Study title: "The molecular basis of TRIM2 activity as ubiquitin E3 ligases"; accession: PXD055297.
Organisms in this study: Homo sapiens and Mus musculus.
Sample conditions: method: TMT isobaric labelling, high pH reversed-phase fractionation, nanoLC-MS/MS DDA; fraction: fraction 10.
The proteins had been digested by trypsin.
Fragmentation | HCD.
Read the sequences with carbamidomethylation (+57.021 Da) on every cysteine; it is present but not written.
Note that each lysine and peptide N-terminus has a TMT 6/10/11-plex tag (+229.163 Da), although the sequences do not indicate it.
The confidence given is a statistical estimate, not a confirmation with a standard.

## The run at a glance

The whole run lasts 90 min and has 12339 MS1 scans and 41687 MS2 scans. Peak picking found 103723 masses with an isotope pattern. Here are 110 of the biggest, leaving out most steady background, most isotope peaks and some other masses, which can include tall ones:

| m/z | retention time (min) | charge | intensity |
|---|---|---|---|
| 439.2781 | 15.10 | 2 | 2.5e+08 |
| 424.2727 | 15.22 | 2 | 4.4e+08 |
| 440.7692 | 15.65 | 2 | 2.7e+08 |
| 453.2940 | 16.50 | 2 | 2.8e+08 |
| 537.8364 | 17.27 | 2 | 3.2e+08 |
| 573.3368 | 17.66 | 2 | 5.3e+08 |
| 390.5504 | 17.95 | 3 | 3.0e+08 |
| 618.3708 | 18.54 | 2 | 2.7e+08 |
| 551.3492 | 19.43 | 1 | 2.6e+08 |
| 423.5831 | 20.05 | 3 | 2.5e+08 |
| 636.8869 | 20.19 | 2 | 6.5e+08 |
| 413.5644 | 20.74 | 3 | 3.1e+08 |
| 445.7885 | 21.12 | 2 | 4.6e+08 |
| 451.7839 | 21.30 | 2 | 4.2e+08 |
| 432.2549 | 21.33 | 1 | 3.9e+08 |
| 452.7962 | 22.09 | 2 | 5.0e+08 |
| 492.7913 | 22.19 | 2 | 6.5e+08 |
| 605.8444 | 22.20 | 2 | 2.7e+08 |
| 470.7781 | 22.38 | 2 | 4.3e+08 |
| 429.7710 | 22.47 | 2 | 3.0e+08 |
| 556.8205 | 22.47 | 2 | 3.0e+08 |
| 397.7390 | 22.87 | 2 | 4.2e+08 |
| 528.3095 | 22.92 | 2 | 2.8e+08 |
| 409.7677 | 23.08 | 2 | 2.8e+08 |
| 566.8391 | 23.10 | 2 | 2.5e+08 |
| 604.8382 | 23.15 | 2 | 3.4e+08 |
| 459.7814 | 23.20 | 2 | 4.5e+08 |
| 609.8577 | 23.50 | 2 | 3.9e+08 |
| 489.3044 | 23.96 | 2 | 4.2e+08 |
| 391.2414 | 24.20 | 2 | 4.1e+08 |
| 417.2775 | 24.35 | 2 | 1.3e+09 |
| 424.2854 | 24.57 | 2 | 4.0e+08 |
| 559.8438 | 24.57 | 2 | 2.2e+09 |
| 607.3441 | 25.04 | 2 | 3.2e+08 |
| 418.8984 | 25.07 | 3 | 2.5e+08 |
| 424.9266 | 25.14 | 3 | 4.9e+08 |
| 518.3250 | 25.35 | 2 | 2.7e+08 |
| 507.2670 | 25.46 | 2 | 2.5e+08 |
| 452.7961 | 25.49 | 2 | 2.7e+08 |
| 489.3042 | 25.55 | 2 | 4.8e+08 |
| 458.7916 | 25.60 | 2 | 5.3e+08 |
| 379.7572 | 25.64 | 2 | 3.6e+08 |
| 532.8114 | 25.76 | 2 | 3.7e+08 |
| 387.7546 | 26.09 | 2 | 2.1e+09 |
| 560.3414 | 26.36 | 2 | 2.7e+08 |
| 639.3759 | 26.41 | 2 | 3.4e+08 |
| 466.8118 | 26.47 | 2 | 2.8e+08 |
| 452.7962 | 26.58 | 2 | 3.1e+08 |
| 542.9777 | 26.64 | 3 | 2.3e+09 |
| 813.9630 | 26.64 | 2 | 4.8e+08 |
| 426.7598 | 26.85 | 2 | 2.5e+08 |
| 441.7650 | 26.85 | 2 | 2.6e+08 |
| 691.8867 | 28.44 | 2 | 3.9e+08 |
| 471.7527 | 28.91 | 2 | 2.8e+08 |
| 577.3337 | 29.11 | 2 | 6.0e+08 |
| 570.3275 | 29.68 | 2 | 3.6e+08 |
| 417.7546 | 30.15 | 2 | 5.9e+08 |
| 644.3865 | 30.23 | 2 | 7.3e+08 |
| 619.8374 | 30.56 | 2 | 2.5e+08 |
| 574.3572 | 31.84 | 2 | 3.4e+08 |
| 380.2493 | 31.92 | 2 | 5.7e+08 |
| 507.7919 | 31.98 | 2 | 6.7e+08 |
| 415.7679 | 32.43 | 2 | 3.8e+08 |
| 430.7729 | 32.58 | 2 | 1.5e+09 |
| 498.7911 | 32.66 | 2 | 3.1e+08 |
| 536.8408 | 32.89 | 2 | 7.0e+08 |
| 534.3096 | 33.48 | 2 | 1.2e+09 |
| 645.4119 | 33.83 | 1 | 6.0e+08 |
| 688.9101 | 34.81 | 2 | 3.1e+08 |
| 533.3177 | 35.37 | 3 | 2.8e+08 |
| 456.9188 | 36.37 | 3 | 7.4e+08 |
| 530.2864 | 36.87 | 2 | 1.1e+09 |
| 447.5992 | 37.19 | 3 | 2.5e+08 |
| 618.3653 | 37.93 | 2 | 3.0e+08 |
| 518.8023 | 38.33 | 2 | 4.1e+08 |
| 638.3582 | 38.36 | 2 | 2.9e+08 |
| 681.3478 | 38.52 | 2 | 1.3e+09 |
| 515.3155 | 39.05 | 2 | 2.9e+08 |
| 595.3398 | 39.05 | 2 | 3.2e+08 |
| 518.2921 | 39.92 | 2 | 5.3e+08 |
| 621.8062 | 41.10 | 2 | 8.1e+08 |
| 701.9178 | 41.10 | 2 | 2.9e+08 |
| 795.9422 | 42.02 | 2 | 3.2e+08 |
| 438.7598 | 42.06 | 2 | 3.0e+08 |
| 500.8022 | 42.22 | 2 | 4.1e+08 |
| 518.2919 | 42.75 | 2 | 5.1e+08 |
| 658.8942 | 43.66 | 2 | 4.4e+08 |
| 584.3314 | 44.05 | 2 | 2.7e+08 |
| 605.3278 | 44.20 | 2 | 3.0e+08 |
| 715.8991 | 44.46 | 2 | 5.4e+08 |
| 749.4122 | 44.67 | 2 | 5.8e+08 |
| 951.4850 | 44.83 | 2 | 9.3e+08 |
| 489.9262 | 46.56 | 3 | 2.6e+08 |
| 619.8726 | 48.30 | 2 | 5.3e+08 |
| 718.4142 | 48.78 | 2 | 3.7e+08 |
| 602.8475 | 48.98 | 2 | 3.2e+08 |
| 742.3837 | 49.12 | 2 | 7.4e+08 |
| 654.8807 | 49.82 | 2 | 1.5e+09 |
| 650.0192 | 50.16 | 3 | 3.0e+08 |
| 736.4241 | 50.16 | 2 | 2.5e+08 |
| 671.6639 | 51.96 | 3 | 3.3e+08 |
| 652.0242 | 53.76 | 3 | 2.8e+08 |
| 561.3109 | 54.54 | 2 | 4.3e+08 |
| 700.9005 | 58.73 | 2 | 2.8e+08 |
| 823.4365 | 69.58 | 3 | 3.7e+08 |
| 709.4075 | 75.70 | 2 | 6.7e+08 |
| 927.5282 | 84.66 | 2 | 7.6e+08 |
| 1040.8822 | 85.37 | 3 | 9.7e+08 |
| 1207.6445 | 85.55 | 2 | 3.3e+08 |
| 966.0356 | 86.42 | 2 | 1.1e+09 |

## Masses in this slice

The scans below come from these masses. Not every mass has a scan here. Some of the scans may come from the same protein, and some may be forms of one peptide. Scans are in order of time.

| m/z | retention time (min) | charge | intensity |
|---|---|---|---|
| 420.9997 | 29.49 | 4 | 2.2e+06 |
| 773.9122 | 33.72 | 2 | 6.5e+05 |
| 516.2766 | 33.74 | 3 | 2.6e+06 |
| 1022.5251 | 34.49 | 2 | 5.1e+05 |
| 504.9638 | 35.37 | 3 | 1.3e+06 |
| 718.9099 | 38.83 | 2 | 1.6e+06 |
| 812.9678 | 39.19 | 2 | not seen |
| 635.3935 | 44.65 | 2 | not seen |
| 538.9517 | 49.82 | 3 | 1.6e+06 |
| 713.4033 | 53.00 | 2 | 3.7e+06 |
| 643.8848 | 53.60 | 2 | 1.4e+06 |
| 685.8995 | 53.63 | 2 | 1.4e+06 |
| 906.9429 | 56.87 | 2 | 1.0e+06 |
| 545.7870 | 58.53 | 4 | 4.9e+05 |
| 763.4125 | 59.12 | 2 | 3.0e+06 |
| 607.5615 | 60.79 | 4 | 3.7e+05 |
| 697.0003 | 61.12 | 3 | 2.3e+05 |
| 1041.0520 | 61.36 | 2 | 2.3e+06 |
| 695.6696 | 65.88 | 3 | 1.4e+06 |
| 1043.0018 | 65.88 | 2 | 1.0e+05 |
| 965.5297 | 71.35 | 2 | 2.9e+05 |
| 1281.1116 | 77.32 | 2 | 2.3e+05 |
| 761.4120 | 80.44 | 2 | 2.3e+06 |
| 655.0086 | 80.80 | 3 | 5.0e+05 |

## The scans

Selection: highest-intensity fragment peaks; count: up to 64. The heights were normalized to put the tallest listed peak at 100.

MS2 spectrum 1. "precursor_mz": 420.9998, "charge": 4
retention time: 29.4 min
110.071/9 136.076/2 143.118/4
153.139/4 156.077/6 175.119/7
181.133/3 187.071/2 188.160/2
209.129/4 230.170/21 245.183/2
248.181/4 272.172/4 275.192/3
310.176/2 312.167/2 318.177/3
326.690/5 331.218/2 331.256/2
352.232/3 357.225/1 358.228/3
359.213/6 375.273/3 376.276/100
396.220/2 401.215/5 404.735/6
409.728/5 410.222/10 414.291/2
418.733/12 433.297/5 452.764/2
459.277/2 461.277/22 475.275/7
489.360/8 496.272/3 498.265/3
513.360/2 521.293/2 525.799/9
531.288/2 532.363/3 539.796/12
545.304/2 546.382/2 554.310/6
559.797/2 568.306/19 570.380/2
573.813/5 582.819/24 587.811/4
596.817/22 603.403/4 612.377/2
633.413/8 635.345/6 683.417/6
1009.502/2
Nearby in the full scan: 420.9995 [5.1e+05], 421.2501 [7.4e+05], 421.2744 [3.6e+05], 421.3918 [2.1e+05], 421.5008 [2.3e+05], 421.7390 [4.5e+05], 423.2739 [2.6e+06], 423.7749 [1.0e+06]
First choice: EHRPSLEGGLK
Match confidence: 0.99
Source protein: Chromodomain-helicase-DNA-binding protein 1 (Chd1, P40201)
Assignments: y1 +K (376.28), y2 +L (489.36), y2++ (245.18), y3 +G (546.38), y4 +G (603.40), b1 +E (359.21), b2 +H (496.27), b3++ +R (326.69), b5++ +PS (418.73), b6++ +L (475.28), b7++ +E (539.80), b8++ +G (568.31), b9++ +G (596.82), b3-NH3 (635.35), b3-NH3++ (318.18), b5-H2O++ (409.73), b5-NH3++ (410.22), b7-NH3++ (531.29), b8-NH3++ (559.80), b9-H2O++ (587.81), a1 (331.22), internal EG (187.07), H immonium (110.07), whole tag (230.17)

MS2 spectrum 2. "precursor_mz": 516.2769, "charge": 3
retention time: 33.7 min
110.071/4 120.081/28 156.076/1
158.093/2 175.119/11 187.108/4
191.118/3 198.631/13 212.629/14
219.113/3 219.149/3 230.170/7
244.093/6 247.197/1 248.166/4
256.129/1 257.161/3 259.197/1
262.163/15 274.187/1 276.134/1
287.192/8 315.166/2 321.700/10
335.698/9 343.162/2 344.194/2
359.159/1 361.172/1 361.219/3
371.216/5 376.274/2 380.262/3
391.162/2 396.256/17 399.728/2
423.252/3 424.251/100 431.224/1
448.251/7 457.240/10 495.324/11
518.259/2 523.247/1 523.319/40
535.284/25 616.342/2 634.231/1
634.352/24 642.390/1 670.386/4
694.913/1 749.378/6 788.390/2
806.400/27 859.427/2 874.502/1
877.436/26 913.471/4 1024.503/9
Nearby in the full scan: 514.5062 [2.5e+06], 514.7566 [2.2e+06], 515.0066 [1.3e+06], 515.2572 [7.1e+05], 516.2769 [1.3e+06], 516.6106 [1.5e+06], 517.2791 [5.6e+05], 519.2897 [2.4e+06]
First choice: GHVFAGDVSSSVR
Match confidence: 0.99
Source protein: Adhesion G protein-coupled receptor L2 (Adgrl2, Q8JZZ7)
Assignments: y1 +R (175.12), y2 +V (274.19), y3 +S (361.22), y4 +S (448.25), y5 +S (535.28), y6 +V (634.35), y7 +D (749.38), y8 +G (806.40), y9 +A (877.44), y10 +F (1024.50), b1 +G (287.19), b2 +H (424.25), b2++ (212.63), b3 +V (523.32), b3++ (262.16), b4 +F (670.39), b4++ (335.70), b5++ +A (371.22), b6++ +G (399.73), b7 +D (913.47), b7++ (457.24), y1-NH3 (158.09), y2-NH3 (257.16), y3-NH3 (344.19), y4-NH3 (431.22), y5-NH3 (518.26), y6-H2O (616.34), y8-H2O (788.39), y9-H2O (859.43), a1 (259.20), a2 (396.26), a3 (495.32), a4 (642.39), internal VS (187.11), internal FA-CO (191.12), internal FA (219.11), internal AGD (244.09), internal FAG (276.13), internal AGDV (343.16), internal GDVS (359.16), internal VSSS (361.17), internal FAGD (391.16), H immonium (110.07), F immonium (120.08), whole tag (230.17)

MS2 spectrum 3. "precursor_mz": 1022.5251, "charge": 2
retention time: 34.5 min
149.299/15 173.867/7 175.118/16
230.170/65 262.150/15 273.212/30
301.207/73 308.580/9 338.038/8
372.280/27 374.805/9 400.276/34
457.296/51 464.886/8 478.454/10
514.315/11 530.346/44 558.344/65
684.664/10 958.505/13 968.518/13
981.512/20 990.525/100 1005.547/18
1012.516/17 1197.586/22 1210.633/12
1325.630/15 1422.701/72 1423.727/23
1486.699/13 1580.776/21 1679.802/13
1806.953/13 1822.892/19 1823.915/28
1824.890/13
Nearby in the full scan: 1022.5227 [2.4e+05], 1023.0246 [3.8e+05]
First choice: AVGTPGANAGGAGPGISAM[Oxidation]SR
Match confidence: 0.90
Source protein: Protein PRRC2A (Prrc2a, Q7TSC1)
Assignments: y1 +R (175.12), y2 +S (262.15), y17 (1486.70), b1 +A (301.21), b2 +V (400.28), b3 +G (457.30), b4 +T (558.34), b13 (1210.63), y12-CH4SO (1012.52), y14-CH4SO (1197.59), y17-CH4SO (1422.70), y19-CH4SO (1580.78), a1 (273.21), a2 (372.28), a4 (530.35), p-CH4SO++ (990.53), whole tag (230.17)

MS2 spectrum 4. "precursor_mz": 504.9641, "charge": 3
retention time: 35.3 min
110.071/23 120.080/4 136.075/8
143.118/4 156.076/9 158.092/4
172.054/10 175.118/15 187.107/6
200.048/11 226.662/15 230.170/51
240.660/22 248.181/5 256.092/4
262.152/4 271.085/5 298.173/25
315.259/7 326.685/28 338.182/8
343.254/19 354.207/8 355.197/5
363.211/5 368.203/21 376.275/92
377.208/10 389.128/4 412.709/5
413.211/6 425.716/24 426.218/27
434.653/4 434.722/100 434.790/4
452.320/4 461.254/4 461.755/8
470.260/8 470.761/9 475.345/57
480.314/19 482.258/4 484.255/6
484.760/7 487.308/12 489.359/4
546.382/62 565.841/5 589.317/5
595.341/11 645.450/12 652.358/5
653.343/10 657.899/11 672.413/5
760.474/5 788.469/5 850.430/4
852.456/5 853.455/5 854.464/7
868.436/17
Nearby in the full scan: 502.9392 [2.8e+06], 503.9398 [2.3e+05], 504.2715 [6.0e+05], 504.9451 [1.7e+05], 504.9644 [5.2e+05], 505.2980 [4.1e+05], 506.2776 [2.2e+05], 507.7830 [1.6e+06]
First choice: LHDGTDVAVK
Match confidence: 0.99
Source protein: AarF domain containing kinase 5 (Adck5, E9PUK2)
Assignments: y1 +K (376.28), y2 +V (475.35), y3 +A (546.38), y4 +V (645.45), y5 +D (760.47), b1 +L (343.25), b2 +H (480.31), b2++ (240.66), b3 +D (595.34), b3++ (298.17), b4 +G (652.36), b4++ (326.69), b5++ +T (377.21), b6 +D (868.44), b6++ (434.72), b7++ +V (484.26), b5-H2O++ (368.20), b6-H2O (850.43), b6-H2O++ (425.72), a1 (315.26), a2 (452.32), internal DGTD (389.13), H immonium (110.07), whole tag (230.17), b7++ isotope (484.76)

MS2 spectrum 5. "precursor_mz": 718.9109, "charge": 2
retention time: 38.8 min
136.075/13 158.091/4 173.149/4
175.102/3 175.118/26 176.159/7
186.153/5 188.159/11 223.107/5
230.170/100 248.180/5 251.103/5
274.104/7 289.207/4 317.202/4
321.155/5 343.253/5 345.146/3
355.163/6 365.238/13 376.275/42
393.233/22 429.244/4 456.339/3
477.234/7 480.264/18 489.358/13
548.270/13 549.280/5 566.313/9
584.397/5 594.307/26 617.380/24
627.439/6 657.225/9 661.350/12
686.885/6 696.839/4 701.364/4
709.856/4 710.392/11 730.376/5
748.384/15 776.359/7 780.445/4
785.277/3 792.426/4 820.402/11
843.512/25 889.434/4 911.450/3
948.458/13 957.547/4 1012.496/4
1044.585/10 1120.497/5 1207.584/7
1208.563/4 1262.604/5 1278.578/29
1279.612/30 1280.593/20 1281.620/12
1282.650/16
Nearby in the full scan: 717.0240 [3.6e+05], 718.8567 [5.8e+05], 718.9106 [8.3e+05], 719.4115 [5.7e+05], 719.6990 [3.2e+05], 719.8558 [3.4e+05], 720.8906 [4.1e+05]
First choice: YSNPEQIK
Match confidence: 0.99
Source protein: Chromodomain-helicase-DNA-binding protein 1 (Chd1, P40201)
Assignments: y1 +K (376.28), y2 +I (489.36), y5 +PEQ (843.51), y6 +N (957.55), y7 +S (1044.59), b1 +Y (393.23), b2 +S (480.26), b3 +N (594.31), b5 +PE (820.40), b6 +Q (948.46), a1 (365.24), a3 (566.31), p-NH3++ (710.39), internal PEQ (355.16), Y immonium (136.08), whole tag (230.17)

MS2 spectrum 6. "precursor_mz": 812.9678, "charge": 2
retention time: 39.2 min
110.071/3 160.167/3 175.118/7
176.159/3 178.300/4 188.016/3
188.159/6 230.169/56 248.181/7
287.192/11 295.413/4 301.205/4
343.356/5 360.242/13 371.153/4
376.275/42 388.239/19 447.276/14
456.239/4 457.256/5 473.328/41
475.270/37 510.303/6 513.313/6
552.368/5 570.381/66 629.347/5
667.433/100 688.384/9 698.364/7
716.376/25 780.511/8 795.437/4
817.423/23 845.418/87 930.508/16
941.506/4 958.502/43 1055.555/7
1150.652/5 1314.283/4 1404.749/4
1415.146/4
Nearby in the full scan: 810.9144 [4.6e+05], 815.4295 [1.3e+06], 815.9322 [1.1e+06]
First choice: GTSPGSELPPPK
Match confidence: 0.99
Source protein: Protein PRRC2A (Prrc2a, Q7TSC1)
Assignments: y1 +K (376.28), y2 +P (473.33), y3 +P (570.38), y4 +P (667.43), y5 +L (780.51), b1 +G (287.19), b2 +T (388.24), b3 +S (475.27), b5 +PG (629.35), b6 +S (716.38), b7 +E (845.42), b8 +L (958.50), b9 +P (1055.56), y3-H2O (552.37), b3-H2O (457.26), b6-H2O (698.36), a2 (360.24), a3 (447.28), a6 (688.38), a7 (817.42), a8 (930.51), internal PGSE (371.15), whole tag (230.17)

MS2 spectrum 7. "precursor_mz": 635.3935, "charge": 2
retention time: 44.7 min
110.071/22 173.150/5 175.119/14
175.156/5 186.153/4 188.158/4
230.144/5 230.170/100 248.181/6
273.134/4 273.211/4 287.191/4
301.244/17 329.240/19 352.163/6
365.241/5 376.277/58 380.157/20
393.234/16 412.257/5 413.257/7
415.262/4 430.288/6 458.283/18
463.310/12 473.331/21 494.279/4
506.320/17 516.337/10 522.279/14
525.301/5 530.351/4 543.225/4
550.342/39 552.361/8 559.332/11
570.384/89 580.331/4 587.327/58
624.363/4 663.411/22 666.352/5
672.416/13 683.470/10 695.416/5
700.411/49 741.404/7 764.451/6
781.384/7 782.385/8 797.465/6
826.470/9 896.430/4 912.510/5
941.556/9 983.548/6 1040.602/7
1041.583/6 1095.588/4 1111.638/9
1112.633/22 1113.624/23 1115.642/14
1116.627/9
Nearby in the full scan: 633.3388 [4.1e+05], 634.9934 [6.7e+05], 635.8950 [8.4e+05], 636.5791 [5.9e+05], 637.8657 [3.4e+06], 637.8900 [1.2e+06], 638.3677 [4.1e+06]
First choice: VEELPPK
Match confidence: 0.99
Source protein: Protein PRRC2A (Prrc2a, Q7TSC1) (or a close relative)
Assignments: y1 +K (376.28), y2 +P (473.33), y3 +P (570.38), y4 +L (683.47), y6 +EE (941.56), b1 +V (329.24), b2 +E (458.28), b3 +E (587.33), b4 +L (700.41), b5 +P (797.47), a1 (301.24), a2 (430.29), a3 (559.33), a4 (672.42), whole tag (230.17)

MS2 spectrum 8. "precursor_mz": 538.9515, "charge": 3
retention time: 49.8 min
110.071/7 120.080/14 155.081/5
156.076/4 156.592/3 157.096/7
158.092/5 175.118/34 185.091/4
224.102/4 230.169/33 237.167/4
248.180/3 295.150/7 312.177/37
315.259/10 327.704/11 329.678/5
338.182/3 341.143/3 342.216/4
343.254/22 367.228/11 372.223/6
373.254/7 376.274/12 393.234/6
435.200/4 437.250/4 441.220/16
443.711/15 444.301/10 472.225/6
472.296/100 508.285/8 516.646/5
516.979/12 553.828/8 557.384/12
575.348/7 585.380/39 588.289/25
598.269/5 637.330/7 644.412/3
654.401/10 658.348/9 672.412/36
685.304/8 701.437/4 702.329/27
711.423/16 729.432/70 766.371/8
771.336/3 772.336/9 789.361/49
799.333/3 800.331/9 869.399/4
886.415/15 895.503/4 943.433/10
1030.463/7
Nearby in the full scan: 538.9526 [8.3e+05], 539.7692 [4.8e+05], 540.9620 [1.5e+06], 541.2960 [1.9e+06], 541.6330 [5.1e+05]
First choice: IEISGPSNFEHR
Match confidence: 0.99
Source protein: Serine/threonine-protein kinase PAK 5 (Pak5, Q8C015)
Assignments: y1 +R (175.12), y2 +H (312.18), y2++ (156.59), y3 +E (441.22), y4 +F (588.29), y5 +N (702.33), y6 +S (789.36), y7 +P (886.42), y7++ (443.71), y8 +G (943.43), y8++ (472.23), y9 +S (1030.46), b1 +I (343.25), b2 +E (472.30), b3 +I (585.38), b4 +S (672.41), b5 +G (729.43), y1-NH3 (158.09), y2-NH3 (295.15), y5-NH3 (685.30), y6-NH3 (772.34), y7-NH3++ (435.20), b4-H2O (654.40), b5-H2O (711.42), b7-H2O (895.50), a1 (315.26), a2 (444.30), a3 (557.38), a4 (644.41), a5 (701.44), internal GP (155.08), internal PS-CO (157.10), internal PS (185.09), H immonium (110.07), F immonium (120.08), whole tag (230.17)

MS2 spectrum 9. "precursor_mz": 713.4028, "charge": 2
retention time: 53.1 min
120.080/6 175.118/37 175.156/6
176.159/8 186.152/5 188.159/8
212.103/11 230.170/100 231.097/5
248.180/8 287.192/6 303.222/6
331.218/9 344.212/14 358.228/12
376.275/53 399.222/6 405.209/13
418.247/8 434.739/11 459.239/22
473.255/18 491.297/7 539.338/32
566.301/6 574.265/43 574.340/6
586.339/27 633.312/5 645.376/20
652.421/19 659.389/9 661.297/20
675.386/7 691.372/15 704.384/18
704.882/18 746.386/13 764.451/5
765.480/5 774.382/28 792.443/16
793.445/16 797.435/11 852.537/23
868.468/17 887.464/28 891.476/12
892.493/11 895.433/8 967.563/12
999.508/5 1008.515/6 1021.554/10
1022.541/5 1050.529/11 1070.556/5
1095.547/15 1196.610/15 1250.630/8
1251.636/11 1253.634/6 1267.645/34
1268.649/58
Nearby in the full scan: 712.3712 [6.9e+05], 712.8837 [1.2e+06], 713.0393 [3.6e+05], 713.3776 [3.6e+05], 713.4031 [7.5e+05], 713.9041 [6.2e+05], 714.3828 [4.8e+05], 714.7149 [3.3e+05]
First choice: NDDSLLYK
Match confidence: 0.99
Source protein: Chromodomain-helicase-DNA-binding protein 1 (Chd1, P40201) (or a close relative)
Assignments: y1 +K (376.28), y2 +Y (539.34), y3 +L (652.42), y5 +SL (852.54), y6 +D (967.56), b1 +N (344.21), b2 +D (459.24), b3 +D (574.27), b4 +S (661.30), b5 +L (774.38), b6 +L (887.46), b7 +Y (1050.53), a5 (746.39), p-NH3++ (704.88), whole tag (230.17)

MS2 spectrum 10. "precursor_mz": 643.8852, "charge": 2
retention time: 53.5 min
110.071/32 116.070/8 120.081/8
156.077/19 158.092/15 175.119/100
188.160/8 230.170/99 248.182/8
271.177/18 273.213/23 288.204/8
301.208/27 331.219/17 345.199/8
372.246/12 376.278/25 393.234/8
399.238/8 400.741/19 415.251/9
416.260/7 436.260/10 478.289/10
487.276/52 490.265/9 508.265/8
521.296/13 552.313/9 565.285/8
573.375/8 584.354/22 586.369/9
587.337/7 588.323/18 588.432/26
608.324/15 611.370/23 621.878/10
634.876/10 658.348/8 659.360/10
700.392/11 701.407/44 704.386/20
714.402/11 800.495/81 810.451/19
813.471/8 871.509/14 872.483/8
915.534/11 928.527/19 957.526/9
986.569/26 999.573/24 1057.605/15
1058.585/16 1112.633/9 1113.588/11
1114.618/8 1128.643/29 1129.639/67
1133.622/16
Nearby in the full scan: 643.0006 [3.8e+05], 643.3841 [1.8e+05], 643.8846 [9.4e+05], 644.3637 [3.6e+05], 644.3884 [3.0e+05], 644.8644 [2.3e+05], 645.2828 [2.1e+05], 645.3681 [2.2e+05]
First choice: AADTLVAGAIR
Match confidence: 0.99
Source protein: AarF domain containing kinase 5 (Adck5, E9PUK2)
Assignments: y1 +R (175.12), y2 +I (288.20), y4 +GA (416.26), y6 +VA (586.37), y8 +TL (800.50), y9 +D (915.53), y10 +A (986.57), b1 +A (301.21), b2 +A (372.25), b3 +D (487.28), b4 +T (588.32), b5 +L (701.41), b7 +VA (871.51), b8 +G (928.53), b9 +A (999.57), y1-NH3 (158.09), y2-NH3 (271.18), y4-NH3 (399.24), a1 (273.21), p-H2O++ (634.88), whole tag (230.17)

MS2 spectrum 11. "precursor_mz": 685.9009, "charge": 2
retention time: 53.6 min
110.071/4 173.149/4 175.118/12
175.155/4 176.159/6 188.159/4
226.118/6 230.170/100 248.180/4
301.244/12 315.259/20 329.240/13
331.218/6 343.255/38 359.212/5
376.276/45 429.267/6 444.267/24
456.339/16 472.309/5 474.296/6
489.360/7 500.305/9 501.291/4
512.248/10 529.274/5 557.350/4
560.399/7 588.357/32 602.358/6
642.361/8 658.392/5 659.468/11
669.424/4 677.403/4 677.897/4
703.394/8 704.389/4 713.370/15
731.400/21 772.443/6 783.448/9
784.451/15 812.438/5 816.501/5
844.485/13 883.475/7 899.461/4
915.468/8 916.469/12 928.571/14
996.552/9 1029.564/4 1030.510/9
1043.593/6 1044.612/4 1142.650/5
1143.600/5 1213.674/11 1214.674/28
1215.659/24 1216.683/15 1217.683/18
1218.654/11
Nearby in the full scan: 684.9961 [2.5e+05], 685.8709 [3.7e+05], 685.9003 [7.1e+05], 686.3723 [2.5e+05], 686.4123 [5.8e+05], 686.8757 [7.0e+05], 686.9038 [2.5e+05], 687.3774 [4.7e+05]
First choice: ILPDDPDK
Match confidence: 0.95
Source protein: Chromodomain-helicase-DNA-binding protein 1 (Chd1, P40201)
Assignments: y1 +K (376.28), y3 +PD (588.36), y4 +D (703.39), y6 +PD (915.47), b1 +I (343.26), b2 +L (456.34), b5 +PDD (783.45), a1 (315.26), whole tag (230.17)
Probably mixed in: VDGPDVALK, charge 2, m/z 686.42; its peaks: b2 (444.27), y2 (489.36), b3 (501.29), y3 (560.40), y4 (659.47), b5 (713.37), b6 (812.44), b7 (883.48), y7 (928.57), y8 (1043.59)

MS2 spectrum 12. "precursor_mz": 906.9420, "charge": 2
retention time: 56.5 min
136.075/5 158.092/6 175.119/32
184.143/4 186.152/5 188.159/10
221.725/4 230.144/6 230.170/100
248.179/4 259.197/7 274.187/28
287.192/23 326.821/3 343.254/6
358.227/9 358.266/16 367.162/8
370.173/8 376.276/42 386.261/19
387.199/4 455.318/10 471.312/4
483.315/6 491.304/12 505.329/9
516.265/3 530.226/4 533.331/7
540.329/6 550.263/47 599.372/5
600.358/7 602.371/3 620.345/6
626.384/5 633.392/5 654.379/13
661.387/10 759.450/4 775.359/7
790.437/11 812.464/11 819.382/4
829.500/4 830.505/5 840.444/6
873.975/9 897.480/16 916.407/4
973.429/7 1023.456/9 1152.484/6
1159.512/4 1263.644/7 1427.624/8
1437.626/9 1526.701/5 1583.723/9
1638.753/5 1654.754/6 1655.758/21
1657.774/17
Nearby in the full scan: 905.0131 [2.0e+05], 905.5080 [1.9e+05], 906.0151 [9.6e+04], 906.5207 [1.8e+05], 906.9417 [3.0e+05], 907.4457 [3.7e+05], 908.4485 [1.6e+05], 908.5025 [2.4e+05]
First choice: GPVGNWGPPGDYPDR
Match confidence: 0.95
Other possibilities: GVPGNWGPPGDYPDR - 0.05
Source protein: Protein PRRC2A (Prrc2a, Q7TSC1)
Assignments for the first candidate: y1 +R (175.12), y3 +PD (387.20), y4 +Y (550.26), y8 (916.41), y9 +G (973.43), y10 +W (1159.51), y14 (1526.70), b1 +G (287.19), b3 +PV (483.32), b4 +G (540.33), b5 +N (654.38), b6 +W (840.44), b7 +G (897.48), b11 (1263.64), b14 +YPD (1638.75), y1-NH3 (158.09), y3-NH3 (370.17), a1 (259.20), a3 (455.32), a5 (626.38), a6 (812.46), internal PPGD (367.16), internal PPGDY (530.23), Y immonium (136.08), whole tag (230.17)

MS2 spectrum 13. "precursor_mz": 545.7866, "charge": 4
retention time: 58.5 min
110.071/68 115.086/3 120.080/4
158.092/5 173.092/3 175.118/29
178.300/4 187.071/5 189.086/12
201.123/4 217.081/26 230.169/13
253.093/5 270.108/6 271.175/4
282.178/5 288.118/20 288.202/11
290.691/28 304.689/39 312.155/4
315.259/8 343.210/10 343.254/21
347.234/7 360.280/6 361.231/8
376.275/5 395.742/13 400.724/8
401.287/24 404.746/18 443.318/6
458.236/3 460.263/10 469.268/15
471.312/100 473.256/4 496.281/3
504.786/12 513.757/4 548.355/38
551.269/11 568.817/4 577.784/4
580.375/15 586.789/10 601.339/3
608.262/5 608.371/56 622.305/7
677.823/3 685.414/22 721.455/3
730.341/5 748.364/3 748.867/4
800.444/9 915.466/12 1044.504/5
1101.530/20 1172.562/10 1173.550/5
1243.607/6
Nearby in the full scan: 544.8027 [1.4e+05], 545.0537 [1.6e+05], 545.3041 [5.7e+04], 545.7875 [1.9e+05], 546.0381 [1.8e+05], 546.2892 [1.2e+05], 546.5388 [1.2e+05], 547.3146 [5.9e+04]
First choice: EEEAAREEQASLMTK
Match confidence: 0.95
Source protein: Obscurin (Obscn, A2AAJ9)
Assignments: y1 +K (376.28), y3 +MT (608.37), y3++ (304.69), y4 +L (721.46), y4++ (361.23), y5++ +S (404.75), y8++ +EQA (568.82), b6 (915.47), b6++ (458.24), b7 +E (1044.50), b8 +E (1173.55), b11++ +QAS (730.34), y5-H2O++ (395.74), b7-H2O++ (513.76), b10-H2O++ (677.82), a2 (460.26), whole tag (230.17)

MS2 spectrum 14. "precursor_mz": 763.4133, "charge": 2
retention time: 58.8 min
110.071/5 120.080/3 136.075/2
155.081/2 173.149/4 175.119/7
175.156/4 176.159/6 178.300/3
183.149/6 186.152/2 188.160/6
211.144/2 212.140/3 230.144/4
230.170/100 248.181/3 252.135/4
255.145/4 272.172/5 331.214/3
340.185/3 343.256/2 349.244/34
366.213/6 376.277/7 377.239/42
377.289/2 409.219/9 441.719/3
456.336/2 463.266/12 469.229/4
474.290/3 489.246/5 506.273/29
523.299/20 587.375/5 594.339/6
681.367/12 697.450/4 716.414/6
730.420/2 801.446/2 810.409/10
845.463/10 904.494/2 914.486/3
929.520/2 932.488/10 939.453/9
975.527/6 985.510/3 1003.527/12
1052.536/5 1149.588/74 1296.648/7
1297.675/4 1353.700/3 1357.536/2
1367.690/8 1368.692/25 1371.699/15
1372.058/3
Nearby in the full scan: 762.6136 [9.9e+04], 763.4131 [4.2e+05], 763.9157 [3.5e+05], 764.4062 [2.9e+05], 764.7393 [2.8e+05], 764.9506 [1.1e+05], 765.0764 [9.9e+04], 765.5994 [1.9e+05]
First choice: FPLEESAPPGPR
Match confidence: 0.99
Source protein: Protein PRRC2A (Prrc2a, Q7TSC1)
Assignments: y1 +R (175.12), y2 +P (272.17), y5 +PPG (523.30), y6 +A (594.34), y7 +S (681.37), y8 +E (810.41), y9 +E (939.45), y10 +L (1052.54), y11 +P (1149.59), b1 +F (377.24), b2 +P (474.29), b3 +L (587.38), b4 +E (716.41), b5 +E (845.46), b6 +S (932.49), b7 +A (1003.53), y2-NH3 (255.15), y4-NH3 (409.22), y5-NH3 (506.27), b6-H2O (914.49), b7-H2O (985.51), a1 (349.24), a6 (904.49), a7 (975.53), internal PG (155.08), internal PL-CO (183.15), internal PL (211.14), internal PPG (252.14), internal PLE (340.19), internal PLEE (469.23), F immonium (120.08), whole tag (230.17)

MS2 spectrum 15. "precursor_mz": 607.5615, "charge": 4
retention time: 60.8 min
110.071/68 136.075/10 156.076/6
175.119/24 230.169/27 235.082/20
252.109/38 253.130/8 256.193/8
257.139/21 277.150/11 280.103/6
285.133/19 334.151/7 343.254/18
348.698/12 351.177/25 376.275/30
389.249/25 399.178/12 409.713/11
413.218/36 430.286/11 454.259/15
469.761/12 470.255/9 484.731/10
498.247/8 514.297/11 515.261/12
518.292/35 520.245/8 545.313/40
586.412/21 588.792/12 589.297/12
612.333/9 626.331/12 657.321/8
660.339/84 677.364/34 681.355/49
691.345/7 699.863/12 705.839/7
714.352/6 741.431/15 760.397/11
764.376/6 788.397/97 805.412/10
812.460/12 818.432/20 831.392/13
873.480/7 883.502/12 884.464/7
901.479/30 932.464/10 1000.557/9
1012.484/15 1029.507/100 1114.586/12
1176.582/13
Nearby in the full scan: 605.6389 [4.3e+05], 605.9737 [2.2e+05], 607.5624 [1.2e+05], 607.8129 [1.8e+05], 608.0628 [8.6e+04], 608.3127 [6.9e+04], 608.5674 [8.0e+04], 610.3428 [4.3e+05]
First choice: LSDDQIVNHFPNHYELTR
Match confidence: 0.99
Source protein: Polyglutamylase complex subunit TTLL1 (Ttll1, Q91V51)
Assignments: y1 +R (175.12), y3 +LT (389.25), y4 +E (518.29), y5 +Y (681.36), y6++ +H (409.71), y7 +N (932.46), y8 +P (1029.51), y8++ (515.26), y9 +F (1176.58), y9++ (588.79), y10++ +H (657.32), y11++ +N (714.35), b1 +L (343.25), b2 +S (430.29), b3 +D (545.31), b4 +D (660.34), b5 +Q (788.40), b6 +I (901.48), b7 +V (1000.56), b8 +N (1114.59), b9++ +H (626.33), b10++ +F (699.86), b12++ +PN (805.41), y8-NH3 (1012.48), y11-NH3++ (705.84), b10-NH3++ (691.35), internal NH (252.11), internal HF-CO (257.14), internal HF (285.13), internal VNH (351.18), internal NHF (399.18), internal VNHF (498.25), H immonium (110.07), Y immonium (136.08), whole tag (230.17), y9++ isotope (589.30)

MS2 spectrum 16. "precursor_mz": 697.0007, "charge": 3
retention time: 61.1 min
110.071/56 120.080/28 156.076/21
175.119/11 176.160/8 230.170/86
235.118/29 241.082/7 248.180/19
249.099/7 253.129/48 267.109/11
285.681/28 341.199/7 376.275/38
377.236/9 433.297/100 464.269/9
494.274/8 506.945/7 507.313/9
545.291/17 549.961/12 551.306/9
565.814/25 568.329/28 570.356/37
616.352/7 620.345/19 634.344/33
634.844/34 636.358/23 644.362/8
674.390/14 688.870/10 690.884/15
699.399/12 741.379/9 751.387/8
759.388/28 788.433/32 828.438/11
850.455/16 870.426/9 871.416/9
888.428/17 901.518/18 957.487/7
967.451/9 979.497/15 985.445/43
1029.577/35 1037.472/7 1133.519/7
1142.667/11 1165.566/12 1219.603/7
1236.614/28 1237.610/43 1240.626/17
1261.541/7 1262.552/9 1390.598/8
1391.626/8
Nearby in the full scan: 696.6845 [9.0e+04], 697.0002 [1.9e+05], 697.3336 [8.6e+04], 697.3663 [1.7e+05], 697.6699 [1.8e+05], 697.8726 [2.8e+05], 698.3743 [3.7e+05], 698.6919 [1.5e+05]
First choice: FSSW[Trp->Kynurenin]EDFEEEHGK
Match confidence: 0.90
Source protein: Chromodomain-helicase-DNA-binding protein 1 (Chd1, P40201)
Assignments: y1 +K (376.28), y2 +G (433.30), y3 +H (570.36), y3++ (285.68), y4 +E (699.40), y5 +E (828.44), y6 +E (957.49), b1 +F (377.24), b2 +S (464.27), b3 +S (551.31), b4 +W[Trp->Kynurenin] (741.38), b5 +E (870.43), b6 +D (985.45), b8 +FE (1261.54), b9 +E (1390.60), y4-H2O++ (341.20), b6-H2O (967.45), H immonium (110.07), F immonium (120.08), whole tag (230.17), b8 isotope (1262.55)

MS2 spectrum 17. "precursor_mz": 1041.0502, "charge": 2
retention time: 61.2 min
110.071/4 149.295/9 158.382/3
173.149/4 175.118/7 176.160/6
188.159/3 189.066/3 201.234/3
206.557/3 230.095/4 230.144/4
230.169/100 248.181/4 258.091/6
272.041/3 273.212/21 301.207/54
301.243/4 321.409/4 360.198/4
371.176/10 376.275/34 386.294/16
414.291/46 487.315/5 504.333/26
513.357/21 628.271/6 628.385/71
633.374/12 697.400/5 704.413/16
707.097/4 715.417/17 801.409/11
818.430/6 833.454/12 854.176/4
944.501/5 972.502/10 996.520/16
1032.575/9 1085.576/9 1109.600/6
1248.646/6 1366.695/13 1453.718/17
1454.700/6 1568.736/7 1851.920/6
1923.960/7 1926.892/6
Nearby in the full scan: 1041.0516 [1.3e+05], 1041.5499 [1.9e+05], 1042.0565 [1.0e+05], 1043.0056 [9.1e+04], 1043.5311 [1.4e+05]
First choice: AIVDSPCIYEAEQK
Match confidence: 0.99
Source protein: Adhesion G protein-coupled receptor L2 (Adgrl2, Q8JZZ7)
Assignments: y1 +K (376.28), y2 +Q (504.33), y3 +E (633.37), y4 +A (704.41), y5 +E (833.45), y6 +Y (996.52), y7 +I (1109.60), y9 +PC (1366.70), y10 +S (1453.72), y11 +D (1568.74), b1 +A (301.21), b2 +I (414.29), b3 +V (513.36), b4 +D (628.39), b5 +S (715.42), b7 +PC (972.50), b8 +I (1085.58), b9 +Y (1248.65), b5-H2O (697.40), a1 (273.21), a2 (386.29), a7 (944.50), internal PC-CO (230.10), internal PC (258.09), internal PCI (371.18), whole tag (230.17)

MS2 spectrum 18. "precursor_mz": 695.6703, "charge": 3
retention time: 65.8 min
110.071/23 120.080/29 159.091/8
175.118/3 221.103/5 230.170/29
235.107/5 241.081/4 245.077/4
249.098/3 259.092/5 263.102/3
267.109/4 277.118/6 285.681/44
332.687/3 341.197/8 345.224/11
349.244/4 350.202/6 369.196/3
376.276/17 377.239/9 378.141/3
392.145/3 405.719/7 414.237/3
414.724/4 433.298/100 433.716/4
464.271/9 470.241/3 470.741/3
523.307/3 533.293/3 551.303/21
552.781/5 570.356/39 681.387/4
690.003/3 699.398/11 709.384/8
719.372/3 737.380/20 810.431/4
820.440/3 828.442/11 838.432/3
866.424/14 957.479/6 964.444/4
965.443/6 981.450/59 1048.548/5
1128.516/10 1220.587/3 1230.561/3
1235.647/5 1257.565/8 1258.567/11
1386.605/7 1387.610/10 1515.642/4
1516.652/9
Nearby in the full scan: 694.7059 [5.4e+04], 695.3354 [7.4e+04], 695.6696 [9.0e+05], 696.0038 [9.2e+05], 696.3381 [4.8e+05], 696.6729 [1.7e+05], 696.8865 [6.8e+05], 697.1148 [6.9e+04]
Relative to scan 16, this peptide measures about 3.99 Da lighter. Shared peaks include scan 16's b3, y1, y2, y3, y3++, y4, y5 and y6. Shifted by that mass: scan 16's b4 to 737.38, b5 to 866.42, b6 to 981.45, b8 to 1257.57, b9 to 1386.61.
First choice: FSSWEDFEEEHGK
Match confidence: 0.99
Source protein: Chromodomain-helicase-DNA-binding protein 1 (Chd1, P40201)
Assignments: y1 +K (376.28), y2 +G (433.30), y3 +H (570.36), y3++ (285.68), y4 +E (699.40), y4++ (350.20), y5 +E (828.44), y5++ (414.72), y6 +E (957.48), y7++ +F (552.78), b1 +F (377.24), b2 +S (464.27), b3 +S (551.30), b4 +W (737.38), b5 +E (866.42), b6 +D (981.45), b7 +F (1128.52), b8 +E (1257.57), b9 +E (1386.61), b10 +E (1515.64), y4-H2O (681.39), y4-H2O++ (341.20), y5-H2O (810.43), y5-H2O++ (405.72), y6-H2O++ (470.24), b3-H2O (533.29), b4-H2O (719.37), a1 (349.24), a3 (523.31), a4 (709.38), a5 (838.43), internal DF-CO (235.11), internal EE-H2O (241.08), internal ED (245.08), internal EH-H2O (249.10), internal EE (259.09), internal DF (263.10), internal EH (267.11), internal FE (277.12), internal EDF (392.15), H immonium (110.07), F immonium (120.08), W immonium (159.09), whole tag (230.17), y6-H2O++ isotope (470.74), b8 isotope (1258.57), b9 isotope (1387.61)

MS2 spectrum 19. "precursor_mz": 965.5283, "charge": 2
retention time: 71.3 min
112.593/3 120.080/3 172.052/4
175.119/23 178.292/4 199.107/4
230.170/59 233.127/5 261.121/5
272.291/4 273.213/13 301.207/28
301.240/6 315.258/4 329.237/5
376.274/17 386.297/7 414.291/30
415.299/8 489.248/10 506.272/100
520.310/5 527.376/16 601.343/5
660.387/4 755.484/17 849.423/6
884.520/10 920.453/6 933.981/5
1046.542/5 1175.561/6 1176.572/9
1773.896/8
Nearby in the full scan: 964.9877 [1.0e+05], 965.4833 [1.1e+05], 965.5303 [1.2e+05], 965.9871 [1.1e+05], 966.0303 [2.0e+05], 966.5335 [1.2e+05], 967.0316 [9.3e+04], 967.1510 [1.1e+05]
First choice: AIILDEPTAGVDPYAR
Match confidence: 0.90
Source protein: ATP-binding cassette sub-family A member 2 (Abca2, P41234)
Assignments: y1 +R (175.12), y4 +PYA (506.27), y11 (1175.56), b1 +A (301.21), b2 +I (414.29), b3 +I (527.38), b5 +LD (755.48), b6 +E (884.52), y4-NH3 (489.25), a1 (273.21), a2 (386.30), internal PT (199.11), internal PY-CO (233.13), internal PY (261.12), whole tag (230.17)

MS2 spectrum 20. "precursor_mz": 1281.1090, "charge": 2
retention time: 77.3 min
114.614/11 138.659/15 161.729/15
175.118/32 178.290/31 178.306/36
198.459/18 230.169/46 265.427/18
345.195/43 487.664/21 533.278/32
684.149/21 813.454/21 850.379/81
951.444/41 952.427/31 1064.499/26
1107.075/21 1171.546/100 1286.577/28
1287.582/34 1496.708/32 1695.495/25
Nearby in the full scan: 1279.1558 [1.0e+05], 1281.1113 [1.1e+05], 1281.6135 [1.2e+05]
First choice: DTSAMDTLPLN[Deamidated]GNFNNSYSLR isolated at M+1
Match confidence: 0.75
Source protein: Adhesion G protein-coupled receptor L2 (Adgrl2, Q8JZZ7), if the peptide is right
Assignments: y1 +R (175.12), y10 (1171.55), y11 +N[Deamidated] (1286.58), y13 +PL (1496.71), b1 +D (345.20), b3 +TS (533.28), b6 +AMD (850.38), b7 +T (951.44), b8 +L (1064.50), whole tag (230.17), y11 isotope (1287.58)

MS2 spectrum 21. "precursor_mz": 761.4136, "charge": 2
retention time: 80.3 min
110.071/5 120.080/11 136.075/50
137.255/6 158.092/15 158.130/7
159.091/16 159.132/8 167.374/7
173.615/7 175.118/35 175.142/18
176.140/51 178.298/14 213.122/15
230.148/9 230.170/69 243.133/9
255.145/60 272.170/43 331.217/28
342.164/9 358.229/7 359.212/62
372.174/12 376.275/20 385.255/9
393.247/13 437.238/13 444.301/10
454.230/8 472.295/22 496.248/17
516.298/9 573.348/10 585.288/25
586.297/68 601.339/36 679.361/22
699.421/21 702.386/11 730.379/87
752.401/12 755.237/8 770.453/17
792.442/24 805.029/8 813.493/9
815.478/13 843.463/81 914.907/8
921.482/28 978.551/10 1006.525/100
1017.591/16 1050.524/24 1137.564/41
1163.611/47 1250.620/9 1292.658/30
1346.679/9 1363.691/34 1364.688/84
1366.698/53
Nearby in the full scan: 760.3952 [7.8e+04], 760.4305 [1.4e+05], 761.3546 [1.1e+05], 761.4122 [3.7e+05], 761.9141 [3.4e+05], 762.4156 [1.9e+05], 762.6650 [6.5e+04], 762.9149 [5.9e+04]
First choice: ELEEIYMLPR
Match confidence: 0.99
Source protein: Chromodomain-helicase-DNA-binding protein 1 (Chd1, P40201) (or a close relative)
Assignments: y1 +R (175.12), y2 +P (272.17), y3 +L (385.26), y4 +M (516.30), y5 +Y (679.36), y6 +I (792.44), y7 +E (921.48), y8 +E (1050.52), y9 +L (1163.61), b1 +E (359.21), b2 +L (472.30), b3 +E (601.34), b4 +E (730.38), b5 +I (843.46), b6 +Y (1006.53), b7 +M (1137.56), y1-NH3 (158.09), y2-NH3 (255.15), a1 (331.22), a2 (444.30), a3 (573.35), a4 (702.39), p-H2O++ (752.40), internal LE (243.13), internal LEE (372.17), Y immonium (136.08), whole tag (230.17)

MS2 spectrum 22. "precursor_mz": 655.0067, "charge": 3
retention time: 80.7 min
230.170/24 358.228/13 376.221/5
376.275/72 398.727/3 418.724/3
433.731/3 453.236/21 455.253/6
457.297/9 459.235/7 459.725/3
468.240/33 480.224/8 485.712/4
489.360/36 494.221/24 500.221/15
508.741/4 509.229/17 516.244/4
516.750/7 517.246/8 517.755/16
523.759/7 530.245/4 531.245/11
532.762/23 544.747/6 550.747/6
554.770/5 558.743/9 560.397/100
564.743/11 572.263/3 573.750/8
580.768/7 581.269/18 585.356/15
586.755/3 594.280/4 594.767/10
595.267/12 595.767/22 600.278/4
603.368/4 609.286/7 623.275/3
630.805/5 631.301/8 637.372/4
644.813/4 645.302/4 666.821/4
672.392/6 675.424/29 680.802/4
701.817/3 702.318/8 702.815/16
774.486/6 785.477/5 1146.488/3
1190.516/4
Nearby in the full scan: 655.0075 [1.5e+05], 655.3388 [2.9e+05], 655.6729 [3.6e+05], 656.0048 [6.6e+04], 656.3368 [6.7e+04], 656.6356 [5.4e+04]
First choice: not identified

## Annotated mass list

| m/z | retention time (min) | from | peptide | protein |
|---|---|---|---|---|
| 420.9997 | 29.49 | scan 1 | EHRPSLEGGLK | Chd1 |
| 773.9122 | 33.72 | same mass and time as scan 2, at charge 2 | GHVFAGDVSSSVR | Adgrl2 |
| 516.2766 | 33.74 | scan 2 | GHVFAGDVSSSVR | Adgrl2 |
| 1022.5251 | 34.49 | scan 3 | AVGTPGANAGGAGPGISAM[Oxidation]SR | Prrc2a |
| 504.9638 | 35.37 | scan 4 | LHDGTDVAVK | Adck5 |
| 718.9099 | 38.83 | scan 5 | YSNPEQIK | Chd1 |
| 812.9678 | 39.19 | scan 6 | GTSPGSELPPPK | Prrc2a |
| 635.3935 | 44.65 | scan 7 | VEELPPK | Prrc2a (or a close relative) |
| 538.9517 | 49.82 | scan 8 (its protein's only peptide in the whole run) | IEISGPSNFEHR | Pak5 (rests on one peptide) |
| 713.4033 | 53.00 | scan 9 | NDDSLLYK | Chd1 (or a close relative) |
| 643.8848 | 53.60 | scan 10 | AADTLVAGAIR | Adck5 |
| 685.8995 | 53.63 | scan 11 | ILPDDPDK | Chd1 |
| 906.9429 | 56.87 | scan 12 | GPVGNWGPPGDYPDR | Prrc2a |
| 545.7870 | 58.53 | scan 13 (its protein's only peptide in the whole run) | EEEAAREEQASLMTK | Obscn (rests on one peptide) |
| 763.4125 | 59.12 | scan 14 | FPLEESAPPGPR | Prrc2a |
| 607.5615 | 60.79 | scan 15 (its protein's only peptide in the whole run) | LSDDQIVNHFPNHYELTR | Ttll1 (rests on one peptide) |
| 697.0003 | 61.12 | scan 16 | FSSW[Trp->Kynurenin]EDFEEEHGK | Chd1 |
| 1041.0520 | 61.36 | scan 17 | AIVDSPCIYEAEQK | Adgrl2 |
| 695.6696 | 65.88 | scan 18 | FSSWEDFEEEHGK | Chd1 |
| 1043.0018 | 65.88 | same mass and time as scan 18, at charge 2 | FSSWEDFEEEHGK | Chd1 |
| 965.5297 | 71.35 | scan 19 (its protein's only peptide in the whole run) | AIILDEPTAGVDPYAR | Abca2 (rests on one peptide) |
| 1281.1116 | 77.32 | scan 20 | DTSAMDTLPLN[Deamidated]GNFNNSYSLR isolated at M+1 (uncertain) | Adgrl2, if the peptide is right |
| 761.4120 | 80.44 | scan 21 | ELEEIYMLPR | Chd1 (or a close relative) |
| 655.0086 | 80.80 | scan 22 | unknown | - |

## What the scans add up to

- Scans 1, 5, 9, 11, 16, 18 and 21: 6 peptides of Chromodomain-helicase-DNA-binding protein 1 (Chd1, P40201). These scans cover residues 619-626, 663-675, 1061-1070, 1286-1293, 1465-1472 and 1615-1625 of its 1711 residues. 2 of the peptides could also come from a close relative.
- Scans 2 and 17: 2 peptides of Adhesion G protein-coupled receptor L2 (Adgrl2, Q8JZZ7). These scans cover residues 146-159 and 556-568 of its 1487 residues. Scan 20 may belong here too.
- Scans 3, 6, 7, 12 and 14: 5 peptides of Protein PRRC2A (Prrc2a, Q7TSC1). These scans cover residues 376-387, 416-430, 854-865, 960-966 and 1346-1366 of its 2158 residues. 1 of the peptides could also come from a close relative.
- Scans 4 and 10: 2 peptides of AarF domain containing kinase 5 (Adck5, E9PUK2). These scans cover residues 130-140 and 219-228 of its 582 residues.